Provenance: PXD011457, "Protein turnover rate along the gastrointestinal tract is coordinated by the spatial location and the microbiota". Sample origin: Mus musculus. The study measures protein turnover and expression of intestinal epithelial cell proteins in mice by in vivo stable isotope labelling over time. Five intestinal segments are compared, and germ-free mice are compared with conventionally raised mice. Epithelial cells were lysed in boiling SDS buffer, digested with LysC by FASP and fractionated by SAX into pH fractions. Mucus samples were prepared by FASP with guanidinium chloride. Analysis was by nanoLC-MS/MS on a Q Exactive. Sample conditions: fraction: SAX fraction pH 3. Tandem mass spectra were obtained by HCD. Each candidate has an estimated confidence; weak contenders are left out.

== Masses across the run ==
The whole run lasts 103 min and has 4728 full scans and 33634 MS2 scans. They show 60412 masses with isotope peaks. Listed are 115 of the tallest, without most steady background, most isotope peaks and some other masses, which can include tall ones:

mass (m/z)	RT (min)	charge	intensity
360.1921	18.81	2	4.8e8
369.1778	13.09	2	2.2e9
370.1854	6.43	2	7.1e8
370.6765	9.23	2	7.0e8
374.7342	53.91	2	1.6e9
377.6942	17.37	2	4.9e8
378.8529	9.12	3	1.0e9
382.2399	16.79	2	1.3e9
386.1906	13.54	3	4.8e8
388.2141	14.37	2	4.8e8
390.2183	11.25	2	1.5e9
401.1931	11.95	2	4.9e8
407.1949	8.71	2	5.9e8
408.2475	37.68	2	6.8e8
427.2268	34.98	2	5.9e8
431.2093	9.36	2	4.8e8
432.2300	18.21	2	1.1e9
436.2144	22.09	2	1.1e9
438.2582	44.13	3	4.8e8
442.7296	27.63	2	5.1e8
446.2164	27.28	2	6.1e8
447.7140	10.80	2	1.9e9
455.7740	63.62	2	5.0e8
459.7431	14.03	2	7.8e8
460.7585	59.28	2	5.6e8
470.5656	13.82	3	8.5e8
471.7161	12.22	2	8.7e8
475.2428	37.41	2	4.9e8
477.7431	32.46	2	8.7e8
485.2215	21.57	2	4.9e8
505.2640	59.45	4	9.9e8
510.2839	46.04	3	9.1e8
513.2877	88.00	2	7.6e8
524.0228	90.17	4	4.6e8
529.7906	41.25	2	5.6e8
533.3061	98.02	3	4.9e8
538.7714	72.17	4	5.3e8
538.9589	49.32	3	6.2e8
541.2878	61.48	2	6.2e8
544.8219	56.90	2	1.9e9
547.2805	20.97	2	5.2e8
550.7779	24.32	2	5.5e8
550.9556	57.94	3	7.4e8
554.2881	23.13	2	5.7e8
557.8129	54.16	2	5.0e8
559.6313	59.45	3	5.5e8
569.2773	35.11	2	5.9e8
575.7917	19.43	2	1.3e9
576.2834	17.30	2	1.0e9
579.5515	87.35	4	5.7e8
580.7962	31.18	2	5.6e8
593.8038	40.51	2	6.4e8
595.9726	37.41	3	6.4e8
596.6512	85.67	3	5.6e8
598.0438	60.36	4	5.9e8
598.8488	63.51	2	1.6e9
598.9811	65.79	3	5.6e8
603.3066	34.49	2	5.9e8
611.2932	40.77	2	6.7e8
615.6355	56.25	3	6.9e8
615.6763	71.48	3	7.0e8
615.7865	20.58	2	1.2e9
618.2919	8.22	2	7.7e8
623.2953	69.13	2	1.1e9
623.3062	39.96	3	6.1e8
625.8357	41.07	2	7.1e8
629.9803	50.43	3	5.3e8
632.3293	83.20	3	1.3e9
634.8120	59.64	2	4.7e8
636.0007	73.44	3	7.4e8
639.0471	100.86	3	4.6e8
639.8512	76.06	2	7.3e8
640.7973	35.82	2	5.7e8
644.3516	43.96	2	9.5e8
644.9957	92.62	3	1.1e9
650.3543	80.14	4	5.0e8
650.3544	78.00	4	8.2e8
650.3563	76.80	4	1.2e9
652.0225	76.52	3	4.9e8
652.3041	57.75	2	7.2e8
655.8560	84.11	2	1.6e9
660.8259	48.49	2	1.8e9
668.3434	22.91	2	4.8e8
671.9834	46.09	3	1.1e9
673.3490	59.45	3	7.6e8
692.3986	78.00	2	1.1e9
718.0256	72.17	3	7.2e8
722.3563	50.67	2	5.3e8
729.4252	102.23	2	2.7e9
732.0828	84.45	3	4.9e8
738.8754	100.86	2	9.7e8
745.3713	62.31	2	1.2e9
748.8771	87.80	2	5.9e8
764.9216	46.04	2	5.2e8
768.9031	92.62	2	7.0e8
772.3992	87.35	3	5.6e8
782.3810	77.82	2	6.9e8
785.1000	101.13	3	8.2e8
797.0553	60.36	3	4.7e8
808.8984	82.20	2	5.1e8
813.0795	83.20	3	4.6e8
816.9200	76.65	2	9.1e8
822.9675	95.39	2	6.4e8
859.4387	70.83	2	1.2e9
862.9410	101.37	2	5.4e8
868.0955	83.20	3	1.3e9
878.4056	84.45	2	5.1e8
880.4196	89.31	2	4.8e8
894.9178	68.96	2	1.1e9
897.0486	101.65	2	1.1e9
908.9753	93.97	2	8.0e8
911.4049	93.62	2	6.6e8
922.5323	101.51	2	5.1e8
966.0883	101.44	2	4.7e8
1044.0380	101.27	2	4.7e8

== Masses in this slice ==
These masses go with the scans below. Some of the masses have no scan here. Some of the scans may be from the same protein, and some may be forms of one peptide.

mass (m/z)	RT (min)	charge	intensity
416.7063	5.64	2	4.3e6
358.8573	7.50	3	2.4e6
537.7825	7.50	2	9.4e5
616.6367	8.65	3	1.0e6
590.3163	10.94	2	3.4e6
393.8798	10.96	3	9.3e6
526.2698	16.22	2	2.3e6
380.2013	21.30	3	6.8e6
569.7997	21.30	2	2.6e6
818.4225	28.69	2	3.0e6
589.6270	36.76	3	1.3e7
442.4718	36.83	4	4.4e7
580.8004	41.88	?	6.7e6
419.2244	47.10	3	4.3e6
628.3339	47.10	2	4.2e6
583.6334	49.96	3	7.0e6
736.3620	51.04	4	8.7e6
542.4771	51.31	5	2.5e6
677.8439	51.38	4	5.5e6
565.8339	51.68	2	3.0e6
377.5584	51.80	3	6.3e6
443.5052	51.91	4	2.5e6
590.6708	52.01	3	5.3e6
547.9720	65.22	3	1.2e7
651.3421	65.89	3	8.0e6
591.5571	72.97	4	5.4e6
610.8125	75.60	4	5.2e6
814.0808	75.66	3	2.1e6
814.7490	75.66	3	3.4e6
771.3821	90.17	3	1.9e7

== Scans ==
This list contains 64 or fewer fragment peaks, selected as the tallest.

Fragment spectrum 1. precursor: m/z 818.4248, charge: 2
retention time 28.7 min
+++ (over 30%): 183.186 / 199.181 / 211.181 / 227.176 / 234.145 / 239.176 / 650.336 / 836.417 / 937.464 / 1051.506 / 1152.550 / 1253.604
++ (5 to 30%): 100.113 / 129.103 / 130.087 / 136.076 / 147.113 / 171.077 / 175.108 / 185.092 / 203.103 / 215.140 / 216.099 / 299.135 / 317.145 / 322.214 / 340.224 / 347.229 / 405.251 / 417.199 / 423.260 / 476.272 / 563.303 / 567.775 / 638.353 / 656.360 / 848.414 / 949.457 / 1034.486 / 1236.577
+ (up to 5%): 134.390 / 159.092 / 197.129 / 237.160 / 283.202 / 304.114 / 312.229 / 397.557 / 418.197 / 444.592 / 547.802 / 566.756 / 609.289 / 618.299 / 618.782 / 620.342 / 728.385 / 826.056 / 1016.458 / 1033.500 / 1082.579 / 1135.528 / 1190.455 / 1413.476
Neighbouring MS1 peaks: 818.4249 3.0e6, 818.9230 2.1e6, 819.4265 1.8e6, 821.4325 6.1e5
Peaks accounted for:
- y6, 650.336
- y7, 836.417
- y1-H2O, 129.103
- y1, 147.113
- y5, 563.303
- y3, 347.229
- y1-NH3, 130.087
- y4, 476.272
- y10-NH3²⁺, 567.775
- int(SESI), 417.199
- immonium W, 159.092
- int(SSE), 304.114
Suggested sequence: VSIANMLAWSSESIK
Estimated confidence: fairly confident, 90%
Other contenders: none found
Source protein: Rho GTPase-activating protein 39 (Arhgap39, P59281)

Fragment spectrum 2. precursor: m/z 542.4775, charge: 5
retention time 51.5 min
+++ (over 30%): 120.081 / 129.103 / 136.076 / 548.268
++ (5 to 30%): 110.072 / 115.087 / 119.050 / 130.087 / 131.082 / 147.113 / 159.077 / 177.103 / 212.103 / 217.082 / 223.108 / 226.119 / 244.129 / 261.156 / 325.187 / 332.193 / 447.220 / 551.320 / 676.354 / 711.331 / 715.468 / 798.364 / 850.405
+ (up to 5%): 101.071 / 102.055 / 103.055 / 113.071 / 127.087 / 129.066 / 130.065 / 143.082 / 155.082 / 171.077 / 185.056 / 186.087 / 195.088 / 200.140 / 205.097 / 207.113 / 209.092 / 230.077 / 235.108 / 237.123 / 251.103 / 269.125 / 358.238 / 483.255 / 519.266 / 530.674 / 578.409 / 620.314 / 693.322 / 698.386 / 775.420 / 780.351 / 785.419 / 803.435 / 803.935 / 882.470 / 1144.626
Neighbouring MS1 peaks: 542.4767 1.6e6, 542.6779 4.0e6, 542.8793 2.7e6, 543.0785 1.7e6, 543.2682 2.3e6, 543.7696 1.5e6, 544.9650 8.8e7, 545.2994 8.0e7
Peaks accounted for:
- immonium Y, 136.076
- immonium F, 120.081
- y5, 548.268
- y1-H2O, 129.103
- y4, 447.220
- y2, 261.156
- y3, 332.193
- immonium H, 110.072
- y1, 147.113
- int(SY-CO), 223.108
- int(PN), 212.103
- b2, 159.077
- y2²⁺, 131.082
- y6, 711.331
- int(TD), 217.082
- y7, 798.364
- y1-NH3, 130.087
- int(FG-CO), 177.103
- y2-NH3, 244.129
- int(AA-CO), 115.087
- int(PNL), 325.187
- int(PNLHG), 519.266
- int(AG), 129.066
- int(GP-CO), 127.087
- b18²⁺, 882.470
- int(FG), 205.097
- b6, 620.314
- int(AA), 143.082
- int(GQ), 186.087
- int(SY), 251.103
- y6-H2O, 693.322
- immonium Q, 101.071
- int(HG), 195.088
- b5, 483.255
- int(FS), 235.108
- y7-H2O, 780.351
- int(GP), 155.082
- int(GPN), 269.125
- int(FS-CO), 207.113
Suggested sequence: TGPNLHGLFGRKTGQAAGFSYTDANK
Estimated confidence: fairly confident, 90%
Other contenders: none found
Source protein: Cytochrome c, somatic (Cycs, P62897)

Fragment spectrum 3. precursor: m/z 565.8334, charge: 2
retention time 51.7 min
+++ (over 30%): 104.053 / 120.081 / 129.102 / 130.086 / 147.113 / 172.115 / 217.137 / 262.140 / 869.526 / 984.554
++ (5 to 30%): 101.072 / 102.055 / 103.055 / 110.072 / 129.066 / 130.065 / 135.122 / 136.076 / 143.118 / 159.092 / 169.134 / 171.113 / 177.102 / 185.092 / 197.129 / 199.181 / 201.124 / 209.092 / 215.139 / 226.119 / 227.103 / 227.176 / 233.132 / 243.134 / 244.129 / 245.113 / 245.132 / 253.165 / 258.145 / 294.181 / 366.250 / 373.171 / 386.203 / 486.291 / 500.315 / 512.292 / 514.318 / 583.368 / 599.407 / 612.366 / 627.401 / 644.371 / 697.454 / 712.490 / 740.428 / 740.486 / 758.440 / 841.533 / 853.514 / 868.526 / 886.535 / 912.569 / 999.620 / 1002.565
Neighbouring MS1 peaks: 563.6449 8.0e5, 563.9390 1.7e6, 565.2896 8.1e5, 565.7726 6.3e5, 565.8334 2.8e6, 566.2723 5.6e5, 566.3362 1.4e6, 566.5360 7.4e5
Peaks accounted for:
- y1-H2O, 129.102
- a2, 217.137
- y1, 147.113
- y1-NH3, 130.086
- y2, 262.140
- b7, 869.526
- immonium M, 104.053
- b8, 984.554
- y7, 886.535
- a7, 841.533
- b4, 514.318
- b2, 245.132
- b6, 740.486
- y3-H2O, 373.171
- a6, 712.490
- immonium E, 102.055
- y2-H2O, 244.129
- y8, 999.620
- b5, 627.401
- a5, 599.407
- y7-H2O, 868.526
- y2-NH3, 245.113
- int(IL-CO), 199.181
- int(IL), 227.176
- y8²⁺, 500.315
- int(LE-CO), 215.139
- int(LE), 243.134
Suggested sequence: MILRLLEDK
Estimated confidence: confident, 99%
Other contenders: none found
Source protein: Cullin-associated NEDD8-dissociated protein 1 (Cand1, Q6ZQ38)

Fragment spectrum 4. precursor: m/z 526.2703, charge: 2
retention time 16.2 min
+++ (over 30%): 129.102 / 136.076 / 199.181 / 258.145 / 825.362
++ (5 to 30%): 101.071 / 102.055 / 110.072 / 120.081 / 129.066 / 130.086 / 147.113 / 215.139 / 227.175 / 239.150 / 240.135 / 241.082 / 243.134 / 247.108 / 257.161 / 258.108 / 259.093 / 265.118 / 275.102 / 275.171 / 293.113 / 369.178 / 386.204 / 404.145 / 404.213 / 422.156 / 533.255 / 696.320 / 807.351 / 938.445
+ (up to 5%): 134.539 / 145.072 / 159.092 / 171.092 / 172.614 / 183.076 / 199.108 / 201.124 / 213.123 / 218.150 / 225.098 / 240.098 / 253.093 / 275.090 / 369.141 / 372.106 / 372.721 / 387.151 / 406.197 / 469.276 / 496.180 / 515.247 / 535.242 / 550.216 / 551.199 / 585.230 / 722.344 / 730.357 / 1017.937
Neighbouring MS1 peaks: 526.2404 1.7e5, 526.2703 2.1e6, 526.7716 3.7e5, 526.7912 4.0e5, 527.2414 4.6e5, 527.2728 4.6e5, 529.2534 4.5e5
Peaks accounted for:
- a2, 199.181
- y1-H2O, 129.102
- immonium Y, 136.076
- y6, 825.362
- y2-NH3, 258.145
- y1, 147.113
- b2, 227.175
- y3-H2O, 386.204
- y1-NH3, 130.086
- y5, 696.320
- y7, 938.445
- y2, 275.171
- int(EY-CO), 265.118
- immonium E, 102.055
- int(EE-H2O), 241.082
- y2-H2O, 257.161
- y6-H2O, 807.351
- int(EE), 259.093
- int(EYE-H2O), 404.145
- y4, 533.255
- int(LE-CO), 215.139
- int(EY-H2O), 275.102
- int(EY), 293.113
- y3, 404.213
- int(EYE), 422.156
- int(LE), 243.134
- int(EQ), 258.108
- immonium Q, 101.071
- int(EQ-H2O), 240.098
- int(EYEE), 551.199
- int(YEEQ), 550.216
- int(EEQ-H2O), 369.141
- y4-H2O, 515.247
- int(LEY), 406.197
- int(LEYE), 535.242
- int(EEQ), 387.151
Suggested sequence: ILEYEEQK
Estimated confidence: confident, 99%
Other contenders: none found
Source protein: DENN domain-containing protein 2D (Dennd2d, Q91VV4)

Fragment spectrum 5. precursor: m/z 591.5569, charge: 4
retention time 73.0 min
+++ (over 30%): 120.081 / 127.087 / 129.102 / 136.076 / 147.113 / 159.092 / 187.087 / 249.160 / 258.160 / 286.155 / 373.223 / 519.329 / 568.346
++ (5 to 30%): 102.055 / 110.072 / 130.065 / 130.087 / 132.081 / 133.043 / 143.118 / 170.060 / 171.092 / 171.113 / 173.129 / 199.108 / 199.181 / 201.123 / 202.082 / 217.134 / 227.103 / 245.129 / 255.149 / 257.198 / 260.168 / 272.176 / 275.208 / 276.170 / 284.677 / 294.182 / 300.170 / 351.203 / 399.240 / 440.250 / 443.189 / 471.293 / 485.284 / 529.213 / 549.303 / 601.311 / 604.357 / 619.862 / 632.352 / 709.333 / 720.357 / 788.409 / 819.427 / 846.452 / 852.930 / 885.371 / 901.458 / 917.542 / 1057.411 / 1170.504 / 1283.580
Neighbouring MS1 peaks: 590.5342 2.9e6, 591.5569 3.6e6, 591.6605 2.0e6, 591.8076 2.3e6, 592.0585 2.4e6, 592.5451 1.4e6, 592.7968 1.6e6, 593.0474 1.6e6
Peaks accounted for:
- y1-H2O, 129.102
- immonium F, 120.081
- immonium Y, 136.076
- b2, 286.155
- y4, 519.329
- a2, 258.160
- immonium W, 159.092
- y1, 147.113
- int(PFK), 373.223
- y1-NH3, 130.087
- y2, 275.208
- y16²⁺, 901.458
- int(LLPF), 471.293
- parent³⁺, 788.409
- y8, 917.542
- immonium E, 102.055
- b3, 399.240
- y15²⁺, 852.930
- y16³⁺, 601.311
- y2-H2O, 257.198
- y4²⁺, 260.168
Suggested sequence: VWIYPEGTRNDN(deam)GDLLPFKK
Estimated confidence: leaning, 65%
Other contenders: VWIYPEGTRN(deam)DNGDLLPFKK (doubtful, 20%)
These differ only in where the modification sits.
Source protein: 1-acyl-sn-glycerol-3-phosphate acyltransferase beta (Agpat2, Q8K3K7)

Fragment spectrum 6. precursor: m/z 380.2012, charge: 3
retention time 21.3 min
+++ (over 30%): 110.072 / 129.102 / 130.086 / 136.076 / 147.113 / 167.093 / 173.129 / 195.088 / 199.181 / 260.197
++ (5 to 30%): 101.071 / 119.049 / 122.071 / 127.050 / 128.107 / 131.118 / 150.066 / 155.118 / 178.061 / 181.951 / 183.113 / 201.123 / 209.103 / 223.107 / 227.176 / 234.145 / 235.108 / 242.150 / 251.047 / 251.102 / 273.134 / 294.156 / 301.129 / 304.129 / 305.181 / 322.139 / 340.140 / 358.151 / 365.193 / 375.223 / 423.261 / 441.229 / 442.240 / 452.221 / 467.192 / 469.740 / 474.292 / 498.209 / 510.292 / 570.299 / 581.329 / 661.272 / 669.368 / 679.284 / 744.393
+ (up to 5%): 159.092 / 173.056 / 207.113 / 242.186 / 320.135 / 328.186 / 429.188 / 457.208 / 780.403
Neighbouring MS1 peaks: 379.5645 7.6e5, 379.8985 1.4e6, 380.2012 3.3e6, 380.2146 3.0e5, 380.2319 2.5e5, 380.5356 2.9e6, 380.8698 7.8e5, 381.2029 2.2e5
Peaks accounted for:
- a2, 173.129
- y1-H2O, 129.102
- immonium Y, 136.076
- int(GH), 195.088
- immonium H, 110.072
- y1, 147.113
- y1-NH3, 130.086
- y2, 260.197
- int(GH-CO), 167.093
- y6, 744.393
- int(GHY), 358.151
- int(YAS), 322.139
- b2, 201.123
- int(VGH), 294.156
- int(YAS-H2O), 304.129
- y5, 581.329
- y7²⁺, 441.229
- y4, 510.292
- int(YA), 235.108
- int(SY-CO), 223.107
- int(SY), 251.102
- int(HY), 301.129
- b2-H2O, 183.113
- int(HY-CO), 273.134
- y8²⁺, 469.740
- y3, 423.261
- int(YA-CO), 207.113
- int(GHYA), 429.188
- y2-H2O, 242.186
Suggested sequence: TVGHYASYIK
Estimated confidence: confident, 99%
Other contenders: none found
Source protein: DENN domain-containing protein 2D (Dennd2d, Q91VV4)

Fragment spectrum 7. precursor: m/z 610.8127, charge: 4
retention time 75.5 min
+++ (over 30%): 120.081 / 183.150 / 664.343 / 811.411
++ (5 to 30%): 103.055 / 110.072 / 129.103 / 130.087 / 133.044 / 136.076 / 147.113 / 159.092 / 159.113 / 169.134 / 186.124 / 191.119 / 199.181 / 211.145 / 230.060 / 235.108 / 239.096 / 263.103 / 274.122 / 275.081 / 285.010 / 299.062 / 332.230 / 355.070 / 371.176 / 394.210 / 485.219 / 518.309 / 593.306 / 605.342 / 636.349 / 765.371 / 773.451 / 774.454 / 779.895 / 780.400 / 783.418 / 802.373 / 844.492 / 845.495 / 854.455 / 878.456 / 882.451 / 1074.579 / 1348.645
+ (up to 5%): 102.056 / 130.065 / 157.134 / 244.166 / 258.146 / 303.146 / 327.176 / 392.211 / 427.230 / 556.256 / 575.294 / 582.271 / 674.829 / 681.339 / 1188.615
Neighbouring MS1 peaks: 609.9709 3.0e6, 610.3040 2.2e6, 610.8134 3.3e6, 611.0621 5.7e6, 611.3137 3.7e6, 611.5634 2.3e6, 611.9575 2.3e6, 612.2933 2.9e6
Peaks accounted for:
- immonium F, 120.081
- b6, 664.343
- int(PI-CO), 183.150
- b7, 811.411
- y1-H2O, 129.103
- a7, 783.418
- int(PIC(cam)N), 485.219
- y7, 878.456
- a6, 636.349
- y9, 1074.579
- immonium Y, 136.076
- y1, 147.113
- int(PI), 211.145
- y6, 765.371
- a8, 854.455
- b8, 882.451
- int(PIC(cam)), 371.176
- int(GK), 186.124
- y13²⁺ isotope, 780.400
- y1-NH3, 130.087
- immonium C(cam), 133.044
- b5, 593.306
- int(C(cam)N), 275.081
- y3, 332.230
- y5, 605.342
- y13²⁺, 779.895
- y4, 518.309
- immonium W, 159.092
- int(IC(cam)), 274.122
- y11, 1348.645
- int(VSA), 258.146
- int(PIC(cam)NPV), 681.339
- y11²⁺, 674.829
- b5-H2O, 575.294
- int(PIC(cam)NP), 582.271
- b2-NH3, 303.146
- y10, 1188.615
Suggested sequence: YRSVSAFAPIC(cam)NPVLC(cam)SWGKK
Estimated confidence: confident, 99%
Other contenders: none found
Source protein: S-formylglutathione hydrolase (Esd, Q9R0P3)

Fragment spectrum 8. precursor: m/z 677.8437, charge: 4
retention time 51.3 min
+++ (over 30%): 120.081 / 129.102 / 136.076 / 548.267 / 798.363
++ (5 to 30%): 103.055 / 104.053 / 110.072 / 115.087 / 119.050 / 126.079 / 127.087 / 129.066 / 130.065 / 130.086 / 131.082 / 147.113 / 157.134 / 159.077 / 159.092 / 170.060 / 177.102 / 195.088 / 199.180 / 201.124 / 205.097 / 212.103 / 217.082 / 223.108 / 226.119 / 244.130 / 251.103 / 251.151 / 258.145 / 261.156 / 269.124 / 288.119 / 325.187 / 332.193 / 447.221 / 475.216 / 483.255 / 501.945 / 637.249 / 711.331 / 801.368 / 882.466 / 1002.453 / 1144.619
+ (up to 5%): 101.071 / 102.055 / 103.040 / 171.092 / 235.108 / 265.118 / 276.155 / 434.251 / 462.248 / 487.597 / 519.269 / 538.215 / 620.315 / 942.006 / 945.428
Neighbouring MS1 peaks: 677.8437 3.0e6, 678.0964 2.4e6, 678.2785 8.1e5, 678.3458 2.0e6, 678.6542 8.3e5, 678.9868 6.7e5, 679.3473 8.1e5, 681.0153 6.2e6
The same neutral mass as scan 2, at another charge and at about the same time. Shared peaks include that scan's y1, y2, y2²⁺, y3, y4, y5, y6 and y7.
Peaks accounted for:
- immonium F, 120.081
- immonium Y, 136.076
- y1-H2O, 129.102
- y5, 548.267
- y7, 798.363
- y1, 147.113
- immonium H, 110.072
- int(PN), 212.103
- y3, 332.193
- y2, 261.156
- y1-NH3, 130.086
- y6, 711.331
- int(SY-CO), 223.108
- int(FG-CO), 177.102
- y4, 447.221
- b2, 159.077
- y2²⁺, 131.082
- y9, 1002.453
- int(PNL), 325.187
- int(AG), 129.066
- int(LH), 251.151
- b5, 483.255
- int(HG), 195.088
- int(TD), 217.082
- b18²⁺, 882.466
- int(FG), 205.097
- y2-NH3, 244.130
- int(SY), 251.103
- int(GPN), 269.124
- int(TDA), 288.119
- int(YT), 265.118
- b6, 620.315
- y8, 945.428
- immonium Q, 101.071
- int(FS), 235.108
- int(PNLHG), 519.269
- int(PNLH), 462.248
Suggested sequence: TGPNLHGLFGRKTGQAAGFSYTDANK
Estimated confidence: fairly confident, 90%
Other contenders: none found
Source protein: Cytochrome c, somatic (Cycs, P62897)

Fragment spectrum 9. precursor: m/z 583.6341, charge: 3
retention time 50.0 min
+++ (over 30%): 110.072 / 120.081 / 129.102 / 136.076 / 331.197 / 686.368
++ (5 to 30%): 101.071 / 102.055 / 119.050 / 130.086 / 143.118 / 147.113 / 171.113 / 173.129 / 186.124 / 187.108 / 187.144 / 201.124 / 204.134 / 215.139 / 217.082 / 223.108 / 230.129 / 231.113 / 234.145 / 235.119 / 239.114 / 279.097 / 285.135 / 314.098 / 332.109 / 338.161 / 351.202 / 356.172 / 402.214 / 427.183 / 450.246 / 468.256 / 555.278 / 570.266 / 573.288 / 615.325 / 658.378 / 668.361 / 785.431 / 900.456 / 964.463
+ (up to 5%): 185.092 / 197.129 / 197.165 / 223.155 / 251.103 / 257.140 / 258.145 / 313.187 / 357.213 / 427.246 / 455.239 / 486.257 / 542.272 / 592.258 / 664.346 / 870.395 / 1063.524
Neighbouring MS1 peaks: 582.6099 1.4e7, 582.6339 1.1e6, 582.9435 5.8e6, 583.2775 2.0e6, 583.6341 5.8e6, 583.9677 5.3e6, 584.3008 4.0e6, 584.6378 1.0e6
Peaks accounted for:
- immonium Y, 136.076
- immonium H, 110.072
- y1-H2O, 129.102
- immonium F, 120.081
- y3, 331.197
- b6, 686.368
- y1, 147.113
- int(AFH), 356.172
- y1-NH3, 130.086
- b8, 964.463
- b4-NH3²⁺, 235.119
- int(YD), 279.097
- y4-H2O, 450.246
- y8, 900.456
- a6, 658.378
- b5, 573.288
- y2, 234.145
- int(FH), 285.135
- b6-H2O, 668.361
- y5, 615.325
- y4, 468.256
- y7, 785.431
- int(SI-CO), 173.129
- b5-H2O, 555.278
- int(DES-H2O), 314.098
- int(VA), 171.113
- int(SI), 201.124
- immonium E, 102.055
- int(DES), 332.109
- int(ES), 217.082
- int(VA-CO), 143.118
- y3-H2O, 313.187
- b4, 486.257
- b9, 1063.524
- b3, 357.213
- int(FH-CO), 257.140
- int(PS), 185.092
- int(VAFH), 455.239
- int(YD-CO), 251.103
Suggested sequence: KLDESIYDVAFHPSK
Estimated confidence: confident, 99%
Other contenders: none found
Source protein: Striatin-3 (Strn3, Q9ERG2)

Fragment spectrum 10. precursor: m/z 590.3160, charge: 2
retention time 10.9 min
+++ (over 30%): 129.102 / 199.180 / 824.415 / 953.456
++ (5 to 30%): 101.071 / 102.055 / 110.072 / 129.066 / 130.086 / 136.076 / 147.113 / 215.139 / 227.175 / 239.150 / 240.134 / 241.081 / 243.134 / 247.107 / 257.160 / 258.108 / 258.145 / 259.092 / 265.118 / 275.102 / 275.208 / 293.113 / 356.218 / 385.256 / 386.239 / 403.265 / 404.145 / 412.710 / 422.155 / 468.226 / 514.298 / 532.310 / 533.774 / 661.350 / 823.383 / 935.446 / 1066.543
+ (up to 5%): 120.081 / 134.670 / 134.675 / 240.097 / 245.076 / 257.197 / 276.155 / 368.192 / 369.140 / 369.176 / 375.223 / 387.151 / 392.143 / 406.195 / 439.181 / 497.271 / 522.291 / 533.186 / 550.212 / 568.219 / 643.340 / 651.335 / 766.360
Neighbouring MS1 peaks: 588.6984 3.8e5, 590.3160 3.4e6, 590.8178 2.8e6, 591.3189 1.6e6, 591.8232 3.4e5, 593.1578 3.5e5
Compared with scan 4, this peptide measures about 128.09 Da heavier. The peaks in common include scan 4's b2 and y1. Shifted by that mass: that scan's y2 to 403.265 (y3 here), y3 to 532.310 (y4 here), y4 to 661.350 (y5 here), y5 to 824.415 (y6 here), y6 to 953.456 (y7 here).
Peaks accounted for:
- a2, 199.180
- y1-H2O, 129.102
- y7, 953.456
- y6, 824.415
- b2, 227.175
- y1, 147.113
- y2, 275.208
- immonium Y, 136.076
- int(EY), 293.113
- int(LE-CO), 215.139
- y8, 1066.543
- int(LE), 243.134
- y4, 532.310
- int(EY-CO), 265.118
- y5, 661.350
- y1-NH3, 130.086
- y7-H2O, 935.446
- int(EYE-H2O), 404.145
- y3, 403.265
- int(EE), 259.092
- y3-NH3, 386.239
- immonium E, 102.055
- int(EQ), 258.108
- int(EYE), 422.155
- int(EE-H2O), 241.081
- immonium Q, 101.071
- y3-H2O, 385.256
- y4-NH3²⁺, 258.145
- y4-H2O, 514.298
- y7-H2O²⁺, 468.226
- y6²⁺, 412.710
- b3, 356.218
- y8²⁺, 533.774
- int(EY-H2O), 275.102
- int(QK), 257.160
- int(EEQ-H2O), 369.140
- y5-H2O, 643.340
- y2-H2O, 257.197
- int(EQ-H2O), 240.097
- int(YEEQ), 550.212
- int(EEQ), 387.151
- int(LEY), 406.195
Suggested sequence: ILEYEEQKK
Estimated confidence: confident, 99%
Other contenders: none found
Source protein: DENN domain-containing protein 2D (Dennd2d, Q91VV4)

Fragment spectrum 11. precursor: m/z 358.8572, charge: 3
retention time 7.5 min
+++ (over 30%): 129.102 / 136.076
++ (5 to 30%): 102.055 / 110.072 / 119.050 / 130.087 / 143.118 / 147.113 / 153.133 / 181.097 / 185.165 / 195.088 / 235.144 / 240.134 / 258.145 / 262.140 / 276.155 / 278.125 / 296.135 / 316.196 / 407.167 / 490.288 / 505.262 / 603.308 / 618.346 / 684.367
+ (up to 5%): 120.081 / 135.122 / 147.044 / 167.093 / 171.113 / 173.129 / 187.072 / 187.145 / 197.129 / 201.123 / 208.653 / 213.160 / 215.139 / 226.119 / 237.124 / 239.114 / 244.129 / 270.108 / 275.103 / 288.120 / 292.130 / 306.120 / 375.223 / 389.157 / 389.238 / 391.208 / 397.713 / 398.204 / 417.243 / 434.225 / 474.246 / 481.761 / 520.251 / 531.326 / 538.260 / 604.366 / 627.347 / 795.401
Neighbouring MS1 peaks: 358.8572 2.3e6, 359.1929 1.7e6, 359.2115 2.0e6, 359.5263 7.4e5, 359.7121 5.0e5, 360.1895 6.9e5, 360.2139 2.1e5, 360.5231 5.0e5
Peaks accounted for:
- immonium Y, 136.076
- y1-H2O, 129.102
- y1, 147.113
- y1-NH3, 130.087
- immonium H, 110.072
- y2-H2O, 258.145
- a2, 235.144
- y6, 684.367
- y2, 276.155
- int(GHT-H2O), 278.125
- int(GH), 195.088
- immonium E, 102.055
- y4, 490.288
- int(GHT), 296.135
- int(TL-H2O), 197.129
- int(TL), 215.139
- y7-NH3²⁺, 398.204
- int(YQ), 292.130
- int(HT), 239.114
- y3, 389.238
- int(GH-CO), 167.093
- y7-NH3, 795.401
- int(TL-CO), 187.145
- y7-H2O²⁺, 397.713
- y5, 627.347
Suggested sequence: VYQGHTLEK
Estimated confidence: confident, 99%
Other contenders: none found
Source protein: Alpha-1,3-mannosyl-glycoprotein 4-beta-N-acetylglucosaminyltransferase A (Mgat4a, Q812G0)

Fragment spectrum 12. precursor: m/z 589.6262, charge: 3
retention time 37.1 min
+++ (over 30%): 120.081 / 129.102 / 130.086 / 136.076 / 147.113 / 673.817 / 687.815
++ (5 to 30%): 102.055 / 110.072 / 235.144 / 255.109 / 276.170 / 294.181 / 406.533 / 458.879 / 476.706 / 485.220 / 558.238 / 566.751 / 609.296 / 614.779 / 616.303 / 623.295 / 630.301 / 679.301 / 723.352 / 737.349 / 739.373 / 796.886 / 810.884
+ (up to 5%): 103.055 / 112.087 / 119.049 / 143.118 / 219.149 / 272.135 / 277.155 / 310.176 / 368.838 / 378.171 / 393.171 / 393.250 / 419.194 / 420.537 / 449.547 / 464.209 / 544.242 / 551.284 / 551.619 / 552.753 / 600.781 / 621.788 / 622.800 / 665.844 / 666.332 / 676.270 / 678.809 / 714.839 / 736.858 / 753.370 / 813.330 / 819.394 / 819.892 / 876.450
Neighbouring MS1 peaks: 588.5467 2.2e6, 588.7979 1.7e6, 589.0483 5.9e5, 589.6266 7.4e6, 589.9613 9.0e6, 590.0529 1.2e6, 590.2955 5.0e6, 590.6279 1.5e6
Peaks accounted for:
- b11²⁺, 687.815
- immonium F, 120.081
- y1-H2O, 129.102
- y1, 147.113
- y1-NH3, 130.086
- immonium Y, 136.076
- immonium H, 110.072
- y2, 294.181
- b12²⁺, 737.349
- b8-NH3²⁺, 476.706
- b8²⁺, 485.220
- b11-NH3²⁺, 679.301
- b9-NH3²⁺, 558.238
- b10²⁺, 623.295
- b13²⁺, 810.884
- b2-NH3, 255.109
- y12-H2O²⁺, 739.373
- b9²⁺, 566.751
- immonium E, 102.055
- b10-NH3²⁺, 614.779
- y2-H2O, 276.170
- y3, 393.250
- b6, 676.270
- b7, 813.330
- b2, 272.135
- y2-NH3, 277.155
- y13³⁺ isotope, 551.619
- b11-H2O²⁺, 678.809
- immonium R-NH3, 112.087
- y13³⁺, 551.284
Suggested sequence: DRESMGHRYIEVFK
Estimated confidence: confident, 99%
Other contenders: none found
Source protein: Heterogeneous nuclear ribonucleoprotein F (Hnrnpf, Q9Z2X1)

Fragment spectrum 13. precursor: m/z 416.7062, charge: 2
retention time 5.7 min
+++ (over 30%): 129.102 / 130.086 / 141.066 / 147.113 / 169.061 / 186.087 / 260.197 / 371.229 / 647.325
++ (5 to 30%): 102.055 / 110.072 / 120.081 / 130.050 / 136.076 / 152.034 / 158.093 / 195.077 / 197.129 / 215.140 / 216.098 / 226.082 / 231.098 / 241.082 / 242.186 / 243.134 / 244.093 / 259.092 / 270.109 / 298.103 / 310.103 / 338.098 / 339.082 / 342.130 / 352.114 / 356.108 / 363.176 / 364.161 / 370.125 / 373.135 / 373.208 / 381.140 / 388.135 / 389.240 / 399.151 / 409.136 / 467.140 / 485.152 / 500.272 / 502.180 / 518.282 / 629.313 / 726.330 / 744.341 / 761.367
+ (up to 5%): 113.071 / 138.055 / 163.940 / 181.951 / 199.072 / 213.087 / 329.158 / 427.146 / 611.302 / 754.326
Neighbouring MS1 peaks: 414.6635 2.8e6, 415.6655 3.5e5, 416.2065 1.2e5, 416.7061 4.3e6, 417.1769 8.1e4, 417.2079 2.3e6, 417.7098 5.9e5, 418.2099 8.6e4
Peaks accounted for:
- y1, 147.113
- y1-H2O, 129.102
- y2, 260.197
- y1-NH3, 130.086
- b2-NH3, 169.061
- y3-H2O, 371.229
- b2, 186.087
- y5, 647.325
- int(EE-H2O), 241.082
- immonium E, 102.055
- y4, 518.282
- int(EEE), 388.135
- int(EE), 259.092
- y6-NH3, 744.341
- y3, 389.240
- y6, 761.367
- y5-H2O, 629.313
- y4-H2O, 500.272
- int(EEE-H2O), 370.125
- int(NE), 244.093
- y2-H2O, 242.186
- a2, 158.093
- b3-NH3, 298.103
- int(EE-CO), 231.098
- int(NEEE), 502.180
- int(EL-CO), 215.140
- int(NEE), 373.135
- int(NE-H2O), 226.082
- int(EL), 243.134
- int(NE-CO), 216.098
- b4-NH3, 427.146
Suggested sequence: ANEEELK
Estimated confidence: confident, 99%
Other contenders: none found
Source protein: 26S proteasome non-ATPase regulatory subunit 6 (Psmd6, Q99JI4)

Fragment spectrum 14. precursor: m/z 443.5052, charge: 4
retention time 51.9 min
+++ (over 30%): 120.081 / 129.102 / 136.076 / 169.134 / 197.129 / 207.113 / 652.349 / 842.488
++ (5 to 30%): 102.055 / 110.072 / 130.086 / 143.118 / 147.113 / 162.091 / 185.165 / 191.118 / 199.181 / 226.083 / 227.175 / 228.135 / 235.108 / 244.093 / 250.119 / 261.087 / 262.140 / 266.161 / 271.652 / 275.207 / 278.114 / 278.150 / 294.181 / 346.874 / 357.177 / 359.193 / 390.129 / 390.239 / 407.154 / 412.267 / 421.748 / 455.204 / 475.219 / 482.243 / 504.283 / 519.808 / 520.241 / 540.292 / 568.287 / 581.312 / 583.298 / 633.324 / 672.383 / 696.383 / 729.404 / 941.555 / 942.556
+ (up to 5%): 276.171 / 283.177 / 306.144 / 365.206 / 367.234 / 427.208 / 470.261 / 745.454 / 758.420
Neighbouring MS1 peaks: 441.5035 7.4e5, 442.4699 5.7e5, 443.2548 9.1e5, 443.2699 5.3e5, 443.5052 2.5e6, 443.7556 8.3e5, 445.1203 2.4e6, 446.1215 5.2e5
Peaks accounted for:
- immonium Y, 136.076
- y1-H2O, 129.102
- y7, 842.488
- y1, 147.113
- y6, 729.404
- a2, 199.181
- immonium H, 110.072
- b2, 227.175
- y1-NH3, 130.086
- int(YNE), 407.154
- y3, 412.267
- immonium E, 102.055
- b5, 633.324
- y5, 672.383
- y7²⁺, 421.748
- int(GPYH), 455.204
- int(LYNE), 520.241
- y2, 275.207
- y9²⁺, 519.808
- b4, 504.283
- b3, 390.239
- y8 isotope, 942.556
- y9³⁺, 346.874
- y8, 941.555
- int(PVLG), 367.234
- y6²⁺, 365.206
Suggested sequence: LLYNEVPVLGPYHKK isolated at M+1
Estimated confidence: confident, 99%
Other contenders: none found
Source protein: Suppressor of tumorigenicity 14 protein homolog (St14, P56677)

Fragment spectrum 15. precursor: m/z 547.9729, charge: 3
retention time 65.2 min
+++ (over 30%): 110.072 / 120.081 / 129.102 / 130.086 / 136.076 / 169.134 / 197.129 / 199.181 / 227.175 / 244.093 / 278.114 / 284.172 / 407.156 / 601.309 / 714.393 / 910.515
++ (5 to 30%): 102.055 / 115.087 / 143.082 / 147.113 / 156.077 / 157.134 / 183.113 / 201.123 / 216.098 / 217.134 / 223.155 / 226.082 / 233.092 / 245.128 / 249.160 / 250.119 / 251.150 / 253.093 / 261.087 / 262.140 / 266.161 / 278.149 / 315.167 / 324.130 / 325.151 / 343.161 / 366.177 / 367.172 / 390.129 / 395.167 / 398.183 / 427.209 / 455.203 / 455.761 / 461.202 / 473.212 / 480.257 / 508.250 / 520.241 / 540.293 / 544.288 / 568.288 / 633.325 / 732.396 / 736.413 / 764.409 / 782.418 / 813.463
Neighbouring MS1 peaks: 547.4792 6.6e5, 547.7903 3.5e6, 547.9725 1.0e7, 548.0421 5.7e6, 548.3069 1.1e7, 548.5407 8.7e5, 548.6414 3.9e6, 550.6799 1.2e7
Peaks accounted for:
- immonium Y, 136.076
- a2, 199.181
- y8, 910.515
- immonium H, 110.072
- int(YN), 278.114
- int(YNE), 407.156
- y5, 601.309
- y1-H2O, 129.102
- y6, 714.393
- int(VP-CO), 169.134
- int(NE), 244.093
- y2, 284.172
- b2, 227.175
- y1-NH3, 130.086
- int(VP), 197.129
- y1, 147.113
- y2-H2O, 266.161
- y4, 544.288
- int(NEV), 343.161
- int(GPYH), 455.203
- b5, 633.325
- int(NE-CO), 216.098
- int(NE-H2O), 226.082
- y7, 813.463
- immonium E, 102.055
- int(PYH), 398.183
- int(LYNE), 520.241
- y8²⁺, 455.761
- int(YN-CO), 250.119
- int(NEV-H2O), 325.151
- b6, 732.396
Suggested sequence: LLYNEVPVLGPYHK
Estimated confidence: confident, 99%
Other contenders: none found
Source protein: Suppressor of tumorigenicity 14 protein homolog (St14, P56677)

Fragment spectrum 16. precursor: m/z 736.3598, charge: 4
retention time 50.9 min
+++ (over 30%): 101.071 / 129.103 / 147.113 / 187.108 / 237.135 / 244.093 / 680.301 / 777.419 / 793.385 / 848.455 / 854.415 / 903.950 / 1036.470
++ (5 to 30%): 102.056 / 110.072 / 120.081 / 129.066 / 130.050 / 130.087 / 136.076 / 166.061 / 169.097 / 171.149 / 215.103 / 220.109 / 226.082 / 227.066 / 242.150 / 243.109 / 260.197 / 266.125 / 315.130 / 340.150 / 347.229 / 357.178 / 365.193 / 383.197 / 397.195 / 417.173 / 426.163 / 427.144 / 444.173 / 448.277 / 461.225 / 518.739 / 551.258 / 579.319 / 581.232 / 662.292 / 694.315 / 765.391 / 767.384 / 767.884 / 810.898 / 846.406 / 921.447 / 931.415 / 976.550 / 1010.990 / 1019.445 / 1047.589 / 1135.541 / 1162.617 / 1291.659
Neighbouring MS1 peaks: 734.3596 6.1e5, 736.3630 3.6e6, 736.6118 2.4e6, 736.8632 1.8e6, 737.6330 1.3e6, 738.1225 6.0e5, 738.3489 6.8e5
Peaks accounted for: -
Suggested sequence: no peptide assigned

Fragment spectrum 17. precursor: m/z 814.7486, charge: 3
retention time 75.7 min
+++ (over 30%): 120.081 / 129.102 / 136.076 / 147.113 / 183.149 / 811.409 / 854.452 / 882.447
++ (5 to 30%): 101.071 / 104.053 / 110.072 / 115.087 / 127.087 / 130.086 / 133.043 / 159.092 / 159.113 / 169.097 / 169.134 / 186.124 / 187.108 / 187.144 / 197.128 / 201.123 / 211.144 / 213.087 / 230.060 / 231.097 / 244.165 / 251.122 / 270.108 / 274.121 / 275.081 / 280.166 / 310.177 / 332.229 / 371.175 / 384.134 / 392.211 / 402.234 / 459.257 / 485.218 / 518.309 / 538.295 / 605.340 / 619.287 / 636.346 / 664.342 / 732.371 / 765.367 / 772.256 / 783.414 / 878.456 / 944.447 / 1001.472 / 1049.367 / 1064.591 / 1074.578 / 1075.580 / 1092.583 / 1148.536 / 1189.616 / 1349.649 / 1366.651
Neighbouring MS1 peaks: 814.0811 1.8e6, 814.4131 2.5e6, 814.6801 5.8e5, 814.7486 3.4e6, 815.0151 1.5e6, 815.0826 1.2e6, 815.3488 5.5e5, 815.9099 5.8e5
Peaks accounted for:
- b8, 882.447
- immonium F, 120.081
- y1-H2O, 129.102
- a8, 854.452
- immonium Y, 136.076
- b7, 811.409
- y1, 147.113
- immonium C(cam), 133.043
- y7, 878.456
- y9 isotope, 1075.580
- y1-NH3, 130.086
- b6, 664.342
- y9, 1074.578
- a10, 1064.591
- int(PIC(cam)), 371.175
- immonium W, 159.092
- y6, 765.367
- y4, 518.309
- a7, 783.414
- b10, 1092.583
- int(PIC(cam)N), 485.218
- y3, 332.229
- y5, 605.340
- a6, 636.346
- b12, 1366.651
Suggested sequence: YRSVSAFAPIC(cam)NPVLC(cam)SWGKK isolated at M+2
Estimated confidence: confident, 98%
Other contenders: none found
Source protein: S-formylglutathione hydrolase (Esd, Q9R0P3)

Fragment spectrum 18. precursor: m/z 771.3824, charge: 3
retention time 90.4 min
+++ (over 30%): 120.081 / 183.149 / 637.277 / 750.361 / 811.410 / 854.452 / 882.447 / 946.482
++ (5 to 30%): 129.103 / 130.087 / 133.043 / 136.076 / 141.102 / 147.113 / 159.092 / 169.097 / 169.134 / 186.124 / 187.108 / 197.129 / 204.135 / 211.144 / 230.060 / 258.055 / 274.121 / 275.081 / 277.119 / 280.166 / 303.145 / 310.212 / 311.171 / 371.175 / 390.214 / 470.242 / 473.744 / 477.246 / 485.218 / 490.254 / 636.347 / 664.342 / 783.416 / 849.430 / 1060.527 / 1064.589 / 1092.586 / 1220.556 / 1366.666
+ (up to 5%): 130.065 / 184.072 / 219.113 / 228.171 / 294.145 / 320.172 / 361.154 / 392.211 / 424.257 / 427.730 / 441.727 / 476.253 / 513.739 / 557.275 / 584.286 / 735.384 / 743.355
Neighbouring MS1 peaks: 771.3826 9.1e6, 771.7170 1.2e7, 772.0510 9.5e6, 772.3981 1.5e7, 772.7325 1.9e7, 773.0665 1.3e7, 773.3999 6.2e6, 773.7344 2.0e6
Against scan 7, the neutral mass is about 128.10 Da lighter. Shared peaks include that scan's b6, b7, b8 and y1. Shifted by that mass: scan 7's y3 to 204.135 (y2 here), y4 to 390.214 (y3 here), y5 to 477.246 (y4 here), y6 to 637.277 (y5 here), y7 to 750.361 (y6 here).
Peaks accounted for:
- b8, 882.447
- a8, 854.452
- immonium F, 120.081
- y8, 946.482
- int(PI-CO), 183.149
- b7, 811.410
- y6, 750.361
- y5, 637.277
- b6, 664.342
- y2, 204.135
- immonium C(cam), 133.043
- y4, 477.246
- int(PI), 211.144
- int(PV-CO), 169.134
- a7, 783.416
- a10, 1064.589
- int(C(cam)N), 275.081
- y3, 390.214
- int(PIC(cam)), 371.175
- int(PV), 197.129
- y9, 1060.527
- y1-H2O, 129.103
- y7, 849.430
- y1, 147.113
- int(PIC(cam)N), 485.218
- b10, 1092.586
- b2-NH3, 303.145
- y10, 1220.556
- immonium W, 159.092
- a6, 636.347
- int(PVL), 310.212
- y8²⁺, 473.744
- int(IC(cam)), 274.121
- int(AP-CO), 141.102
- y1-NH3, 130.087
- immonium Y, 136.076
- int(AP), 169.097
- y2-H2O, 186.124
- int(PVLC(cam)), 470.242
- b12, 1366.666
- int(NPV), 311.171
- b9²⁺, 490.254
- y2-NH3, 187.108
- int(AF), 219.113
- int(NPVL), 424.257
- int(PVLC(cam)S), 557.275
- b8²⁺, 441.727
- b2, 320.172
- int(LC(cam)S), 361.154
- int(PVLC(cam)SW), 743.355
Suggested sequence: YRSVSAFAPIC(cam)NPVLC(cam)SWGK
Estimated confidence: confident, 99%
Other contenders: none found
Source protein: S-formylglutathione hydrolase (Esd, Q9R0P3)

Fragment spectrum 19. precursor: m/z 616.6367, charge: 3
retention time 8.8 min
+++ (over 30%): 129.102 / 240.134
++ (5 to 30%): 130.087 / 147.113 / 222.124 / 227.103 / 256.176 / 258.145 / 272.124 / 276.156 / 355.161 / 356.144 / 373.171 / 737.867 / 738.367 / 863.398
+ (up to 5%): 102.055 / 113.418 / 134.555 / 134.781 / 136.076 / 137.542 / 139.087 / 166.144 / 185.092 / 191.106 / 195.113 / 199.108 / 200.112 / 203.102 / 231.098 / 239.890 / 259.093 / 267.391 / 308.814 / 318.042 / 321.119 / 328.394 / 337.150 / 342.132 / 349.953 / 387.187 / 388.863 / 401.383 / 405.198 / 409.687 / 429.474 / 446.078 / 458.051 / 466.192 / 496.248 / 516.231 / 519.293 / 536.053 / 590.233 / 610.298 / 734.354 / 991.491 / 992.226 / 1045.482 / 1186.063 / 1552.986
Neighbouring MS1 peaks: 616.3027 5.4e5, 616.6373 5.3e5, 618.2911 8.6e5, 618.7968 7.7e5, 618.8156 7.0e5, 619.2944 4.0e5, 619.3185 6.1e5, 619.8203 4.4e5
Peaks accounted for:
- y1-H2O, 129.102
- b2-H2O, 240.134
- y14²⁺ isotope, 738.367
- b2, 258.145
- y1-NH3, 130.087
- y1, 147.113
- y14²⁺, 737.867
- b3-H2O, 355.161
- y5-NH3²⁺, 276.156
- b3, 373.171
- b3-NH3, 356.144
- immonium E, 102.055
- parent-H2O³⁺, 610.298
Suggested sequence: KEDSSSGLM(ox)NTLLNGHK isolated at M+1
Estimated confidence: tentative, 40%
Other contenders: FLNSQTKLHDDLC(cam)EK (doubtful, 5%)
Another sequence also explains some of the peaks.
Source protein: SWI/SNF-related matrix-associated actin-dependent regulator of chromatin subfamily E member 1-related (Hmg20b, Q9Z104), if the peptide is right

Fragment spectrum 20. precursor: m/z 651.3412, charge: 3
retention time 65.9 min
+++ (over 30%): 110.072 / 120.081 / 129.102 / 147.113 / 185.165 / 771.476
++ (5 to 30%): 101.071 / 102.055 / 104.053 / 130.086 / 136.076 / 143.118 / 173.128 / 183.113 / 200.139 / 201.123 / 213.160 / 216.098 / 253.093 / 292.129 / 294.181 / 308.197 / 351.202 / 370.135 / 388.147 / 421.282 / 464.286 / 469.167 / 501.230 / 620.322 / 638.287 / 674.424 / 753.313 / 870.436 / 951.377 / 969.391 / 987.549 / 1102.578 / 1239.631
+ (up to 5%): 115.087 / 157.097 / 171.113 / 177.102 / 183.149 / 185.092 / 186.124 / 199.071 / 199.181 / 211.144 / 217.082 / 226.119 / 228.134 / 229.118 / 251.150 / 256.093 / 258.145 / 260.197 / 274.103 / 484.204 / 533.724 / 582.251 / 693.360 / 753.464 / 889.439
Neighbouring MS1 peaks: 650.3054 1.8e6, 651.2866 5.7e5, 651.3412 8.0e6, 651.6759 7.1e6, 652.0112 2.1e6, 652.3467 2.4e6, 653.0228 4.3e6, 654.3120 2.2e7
Peaks accounted for:
- a2, 185.165
- y1-H2O, 129.102
- y7, 771.476
- immonium F, 120.081
- y1, 147.113
- immonium H, 110.072
- y1-NH3, 130.086
- y3, 351.202
- b2, 213.160
- y11²⁺, 620.322
- y9, 987.549
- int(TN), 216.098
- y10, 1102.578
- y4, 464.286
- immonium E, 102.055
- int(HD), 253.093
- y11, 1239.631
- y2, 294.181
- y6, 674.424
- int(LG-CO), 143.118
- y16²⁺, 870.436
- int(PPLL), 421.282
- int(GDTN), 388.147
- int(PPL), 308.197
- int(NI-CO), 200.139
- int(HDSE), 469.167
- int(DT-H2O), 199.071
- int(GDT), 274.103
- int(LG), 171.113
- int(IH), 251.150
- int(DT), 217.082
- int(PL-CO), 183.149
- int(VG), 157.097
- int(NI), 228.134
- int(GDT-H2O), 256.093
- int(PL), 211.144
Suggested sequence: LVGDTNIHDSEPPLLGFK
Estimated confidence: confident, 99%
Other contenders: none found
Source protein: Protein mono-ADP-ribosyltransferase PARP4 (Parp4, E9PYK3)

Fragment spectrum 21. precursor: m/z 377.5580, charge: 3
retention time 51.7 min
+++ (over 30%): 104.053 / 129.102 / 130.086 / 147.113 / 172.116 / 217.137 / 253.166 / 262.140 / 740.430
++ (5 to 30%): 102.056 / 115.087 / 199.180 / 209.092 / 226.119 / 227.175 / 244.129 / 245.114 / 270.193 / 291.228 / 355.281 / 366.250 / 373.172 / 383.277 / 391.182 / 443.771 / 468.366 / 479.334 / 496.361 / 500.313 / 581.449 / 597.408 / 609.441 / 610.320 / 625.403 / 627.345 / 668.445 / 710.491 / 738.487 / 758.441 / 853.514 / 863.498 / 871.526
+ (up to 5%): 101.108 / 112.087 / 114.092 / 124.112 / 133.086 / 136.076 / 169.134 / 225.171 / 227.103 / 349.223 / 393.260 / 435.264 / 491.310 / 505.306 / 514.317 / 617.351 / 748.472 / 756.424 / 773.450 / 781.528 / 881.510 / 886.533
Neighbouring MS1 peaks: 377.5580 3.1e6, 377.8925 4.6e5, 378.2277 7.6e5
Same neutral mass as scan 3, at another charge and at about the same time. Shared peaks include scan 3's b4, y1, y2, y7 and y8²⁺.
Peaks accounted for:
- immonium M, 104.053
- a2, 217.137
- y1-H2O, 129.102
- y1-NH3, 130.086
- y2, 262.140
- y1, 147.113
- y8²⁺, 500.313
- y7²⁺, 443.771
- int(ILR), 383.277
- int(ILRL), 496.361
- y3-H2O, 373.172
- int(IL-CO), 199.180
- int(LR), 270.193
- y2-NH3, 245.114
- int(IL), 227.175
- y2-H2O, 244.129
- immonium E, 102.056
- y3, 391.182
- immonium R-NH3, 112.087
- y7, 886.533
- y6, 773.450
- y6-NH3, 756.424
- b4, 514.317
- b7²⁺, 435.264
- y5, 617.351
- immonium K, 101.108
- y8-H2O²⁺, 491.310
Suggested sequence: MILRLLEDK
Estimated confidence: confident, 99%
Other contenders: none found
Source protein: Cullin-associated NEDD8-dissociated protein 1 (Cand1, Q6ZQ38)

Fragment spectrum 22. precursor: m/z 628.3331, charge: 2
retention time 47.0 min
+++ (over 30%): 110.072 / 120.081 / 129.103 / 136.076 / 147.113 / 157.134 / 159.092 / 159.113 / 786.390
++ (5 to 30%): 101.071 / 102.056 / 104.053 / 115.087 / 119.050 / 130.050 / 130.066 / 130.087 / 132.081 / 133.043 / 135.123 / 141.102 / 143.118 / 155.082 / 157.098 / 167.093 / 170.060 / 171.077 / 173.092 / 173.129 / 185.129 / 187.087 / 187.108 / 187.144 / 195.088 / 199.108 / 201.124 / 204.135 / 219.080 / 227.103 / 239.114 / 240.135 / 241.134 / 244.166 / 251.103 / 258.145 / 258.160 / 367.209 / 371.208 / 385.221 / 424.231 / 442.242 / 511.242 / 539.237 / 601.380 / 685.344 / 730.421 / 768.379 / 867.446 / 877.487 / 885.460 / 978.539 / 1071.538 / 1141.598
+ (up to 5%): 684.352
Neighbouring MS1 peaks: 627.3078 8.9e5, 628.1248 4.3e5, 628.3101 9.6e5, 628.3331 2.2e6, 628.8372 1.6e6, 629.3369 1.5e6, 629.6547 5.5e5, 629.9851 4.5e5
Peaks accounted for:
- immonium W, 159.092
- y1-H2O, 129.103
- immonium H, 110.072
- y7, 786.390
- a2, 157.134
- y1, 147.113
- y1-NH3, 130.087
- y8, 885.460
- int(VTG), 258.145
- y6, 685.344
- b2, 185.129
- y7-H2O, 768.379
- b3, 371.208
- y4, 442.242
- y3, 385.221
- y9, 1071.538
- y3-H2O, 367.209
- y4-H2O, 424.231
- int(VTG-H2O), 240.135
- y8-H2O, 867.446
Suggested sequence: AIWVTGWGHTK
Estimated confidence: confident, 99%
Other contenders: none found
Source protein: Suppressor of tumorigenicity 14 protein homolog (St14, P56677)

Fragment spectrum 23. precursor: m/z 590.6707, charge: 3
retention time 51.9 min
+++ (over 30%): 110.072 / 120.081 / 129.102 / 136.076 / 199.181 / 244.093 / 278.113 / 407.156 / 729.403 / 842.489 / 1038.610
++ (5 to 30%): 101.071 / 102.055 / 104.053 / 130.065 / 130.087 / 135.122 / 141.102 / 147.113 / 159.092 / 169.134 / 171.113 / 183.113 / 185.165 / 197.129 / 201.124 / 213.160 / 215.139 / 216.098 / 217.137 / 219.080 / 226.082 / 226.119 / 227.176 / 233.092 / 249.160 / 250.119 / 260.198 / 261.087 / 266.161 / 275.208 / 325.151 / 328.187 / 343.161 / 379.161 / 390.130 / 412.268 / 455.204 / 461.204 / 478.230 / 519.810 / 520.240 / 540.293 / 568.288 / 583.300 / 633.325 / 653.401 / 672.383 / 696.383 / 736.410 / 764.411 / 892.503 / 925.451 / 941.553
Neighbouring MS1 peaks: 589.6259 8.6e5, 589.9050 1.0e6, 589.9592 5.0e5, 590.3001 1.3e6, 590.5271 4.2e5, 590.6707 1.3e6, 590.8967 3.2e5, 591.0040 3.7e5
Compared with scan 15, the neutral mass is about 128.09 Da heavier. The peaks in common include scan 15's b2, b5 and y1. Moved by the same mass: that scan's y2 to 412.268 (y3 here), y4 to 672.383 (y5 here), y5 to 729.403 (y6 here), y6 to 842.489 (y7 here), y7 to 941.553 (y8 here).
Peaks accounted for:
- immonium Y, 136.076
- a2, 199.181
- immonium H, 110.072
- y9, 1038.610
- y1-H2O, 129.102
- int(YN), 278.113
- int(YNE), 407.156
- int(NE), 244.093
- y6, 729.403
- y7, 842.489
- int(VP-CO), 169.134
- b2, 227.176
- int(VP), 197.129
- y1, 147.113
- int(HK), 266.161
- y1-NH3, 130.087
- int(NEV), 343.161
- immonium E, 102.055
- int(VL-CO), 185.165
- y5, 672.383
- y9²⁺, 519.810
- y3, 412.268
- y8, 941.553
- int(NE-CO), 216.098
- y2, 275.208
- int(GPYH), 455.204
- b5, 633.325
- int(LG), 171.113
- int(NE-H2O), 226.082
- int(YN-CO), 250.119
- int(NEV-H2O), 325.151
- int(VL), 213.160
- int(LYNE), 520.240
Suggested sequence: LLYNEVPVLGPYHKK
Estimated confidence: confident, 99%
Other contenders: none found
Source protein: Suppressor of tumorigenicity 14 protein homolog (St14, P56677)

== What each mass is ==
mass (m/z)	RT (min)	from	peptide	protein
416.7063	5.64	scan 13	ANEEELK	Psmd6
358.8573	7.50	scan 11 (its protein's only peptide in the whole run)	VYQGHTLEK	Mgat4a (rests on one peptide)
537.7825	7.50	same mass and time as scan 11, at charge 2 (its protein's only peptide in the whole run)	VYQGHTLEK	Mgat4a (rests on one peptide)
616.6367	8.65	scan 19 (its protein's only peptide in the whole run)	KEDSSSGLM(ox)NTLLNGHK isolated at M+1 (only a guess)	Hmg20b, if the peptide is right (rests on one peptide)
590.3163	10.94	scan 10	ILEYEEQKK	Dennd2d
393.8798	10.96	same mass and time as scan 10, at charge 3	ILEYEEQKK	Dennd2d
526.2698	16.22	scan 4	ILEYEEQK	Dennd2d
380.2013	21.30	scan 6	TVGHYASYIK	Dennd2d
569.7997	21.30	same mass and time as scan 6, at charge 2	TVGHYASYIK	Dennd2d
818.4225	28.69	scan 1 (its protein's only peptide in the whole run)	VSIANMLAWSSESIK	Arhgap39 (rests on one peptide)
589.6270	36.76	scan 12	DRESMGHRYIEVFK	Hnrnpf
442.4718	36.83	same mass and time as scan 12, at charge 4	DRESMGHRYIEVFK	Hnrnpf
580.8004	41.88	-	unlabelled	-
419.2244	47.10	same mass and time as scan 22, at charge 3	AIWVTGWGHTK	St14
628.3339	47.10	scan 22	AIWVTGWGHTK	St14
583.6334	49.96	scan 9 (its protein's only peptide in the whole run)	KLDESIYDVAFHPSK	Strn3 (rests on one peptide)
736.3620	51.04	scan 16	unlabelled	-
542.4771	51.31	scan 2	TGPNLHGLFGRKTGQAAGFSYTDANK	Cycs
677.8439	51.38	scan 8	TGPNLHGLFGRKTGQAAGFSYTDANK	Cycs
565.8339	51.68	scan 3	MILRLLEDK	Cand1
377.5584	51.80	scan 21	MILRLLEDK	Cand1
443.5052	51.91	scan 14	LLYNEVPVLGPYHKK isolated at M+1	St14
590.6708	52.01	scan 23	LLYNEVPVLGPYHKK	St14
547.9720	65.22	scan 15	LLYNEVPVLGPYHK	St14
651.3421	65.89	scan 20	LVGDTNIHDSEPPLLGFK	Parp4
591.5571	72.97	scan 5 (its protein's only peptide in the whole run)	VWIYPEGTRNDN(deam)GDLLPFKK (site uncertain)	Agpat2 (rests on one peptide)
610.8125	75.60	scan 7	YRSVSAFAPIC(cam)NPVLC(cam)SWGKK	Esd
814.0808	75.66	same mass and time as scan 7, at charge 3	YRSVSAFAPIC(cam)NPVLC(cam)SWGKK	Esd
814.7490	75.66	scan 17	YRSVSAFAPIC(cam)NPVLC(cam)SWGKK isolated at M+2	Esd
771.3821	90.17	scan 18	YRSVSAFAPIC(cam)NPVLC(cam)SWGK	Esd

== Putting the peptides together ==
- Scans 4, 6 and 10: 3 peptides of DENN domain-containing protein 2D (Dennd2d, Q91VV4). These scans cover residues 386-395 and 453-461 of its 469 residues.
- Scans 7, 17 and 18: 2 peptides of S-formylglutathione hydrolase (Esd, Q9R0P3). These scans cover residues 166-186 of its 282 residues.
- Scans 14, 15, 22 and 23: 3 peptides of Suppressor of tumorigenicity 14 protein homolog (St14, P56677). These scans cover residues 126-140 and 744-754 of its 855 residues.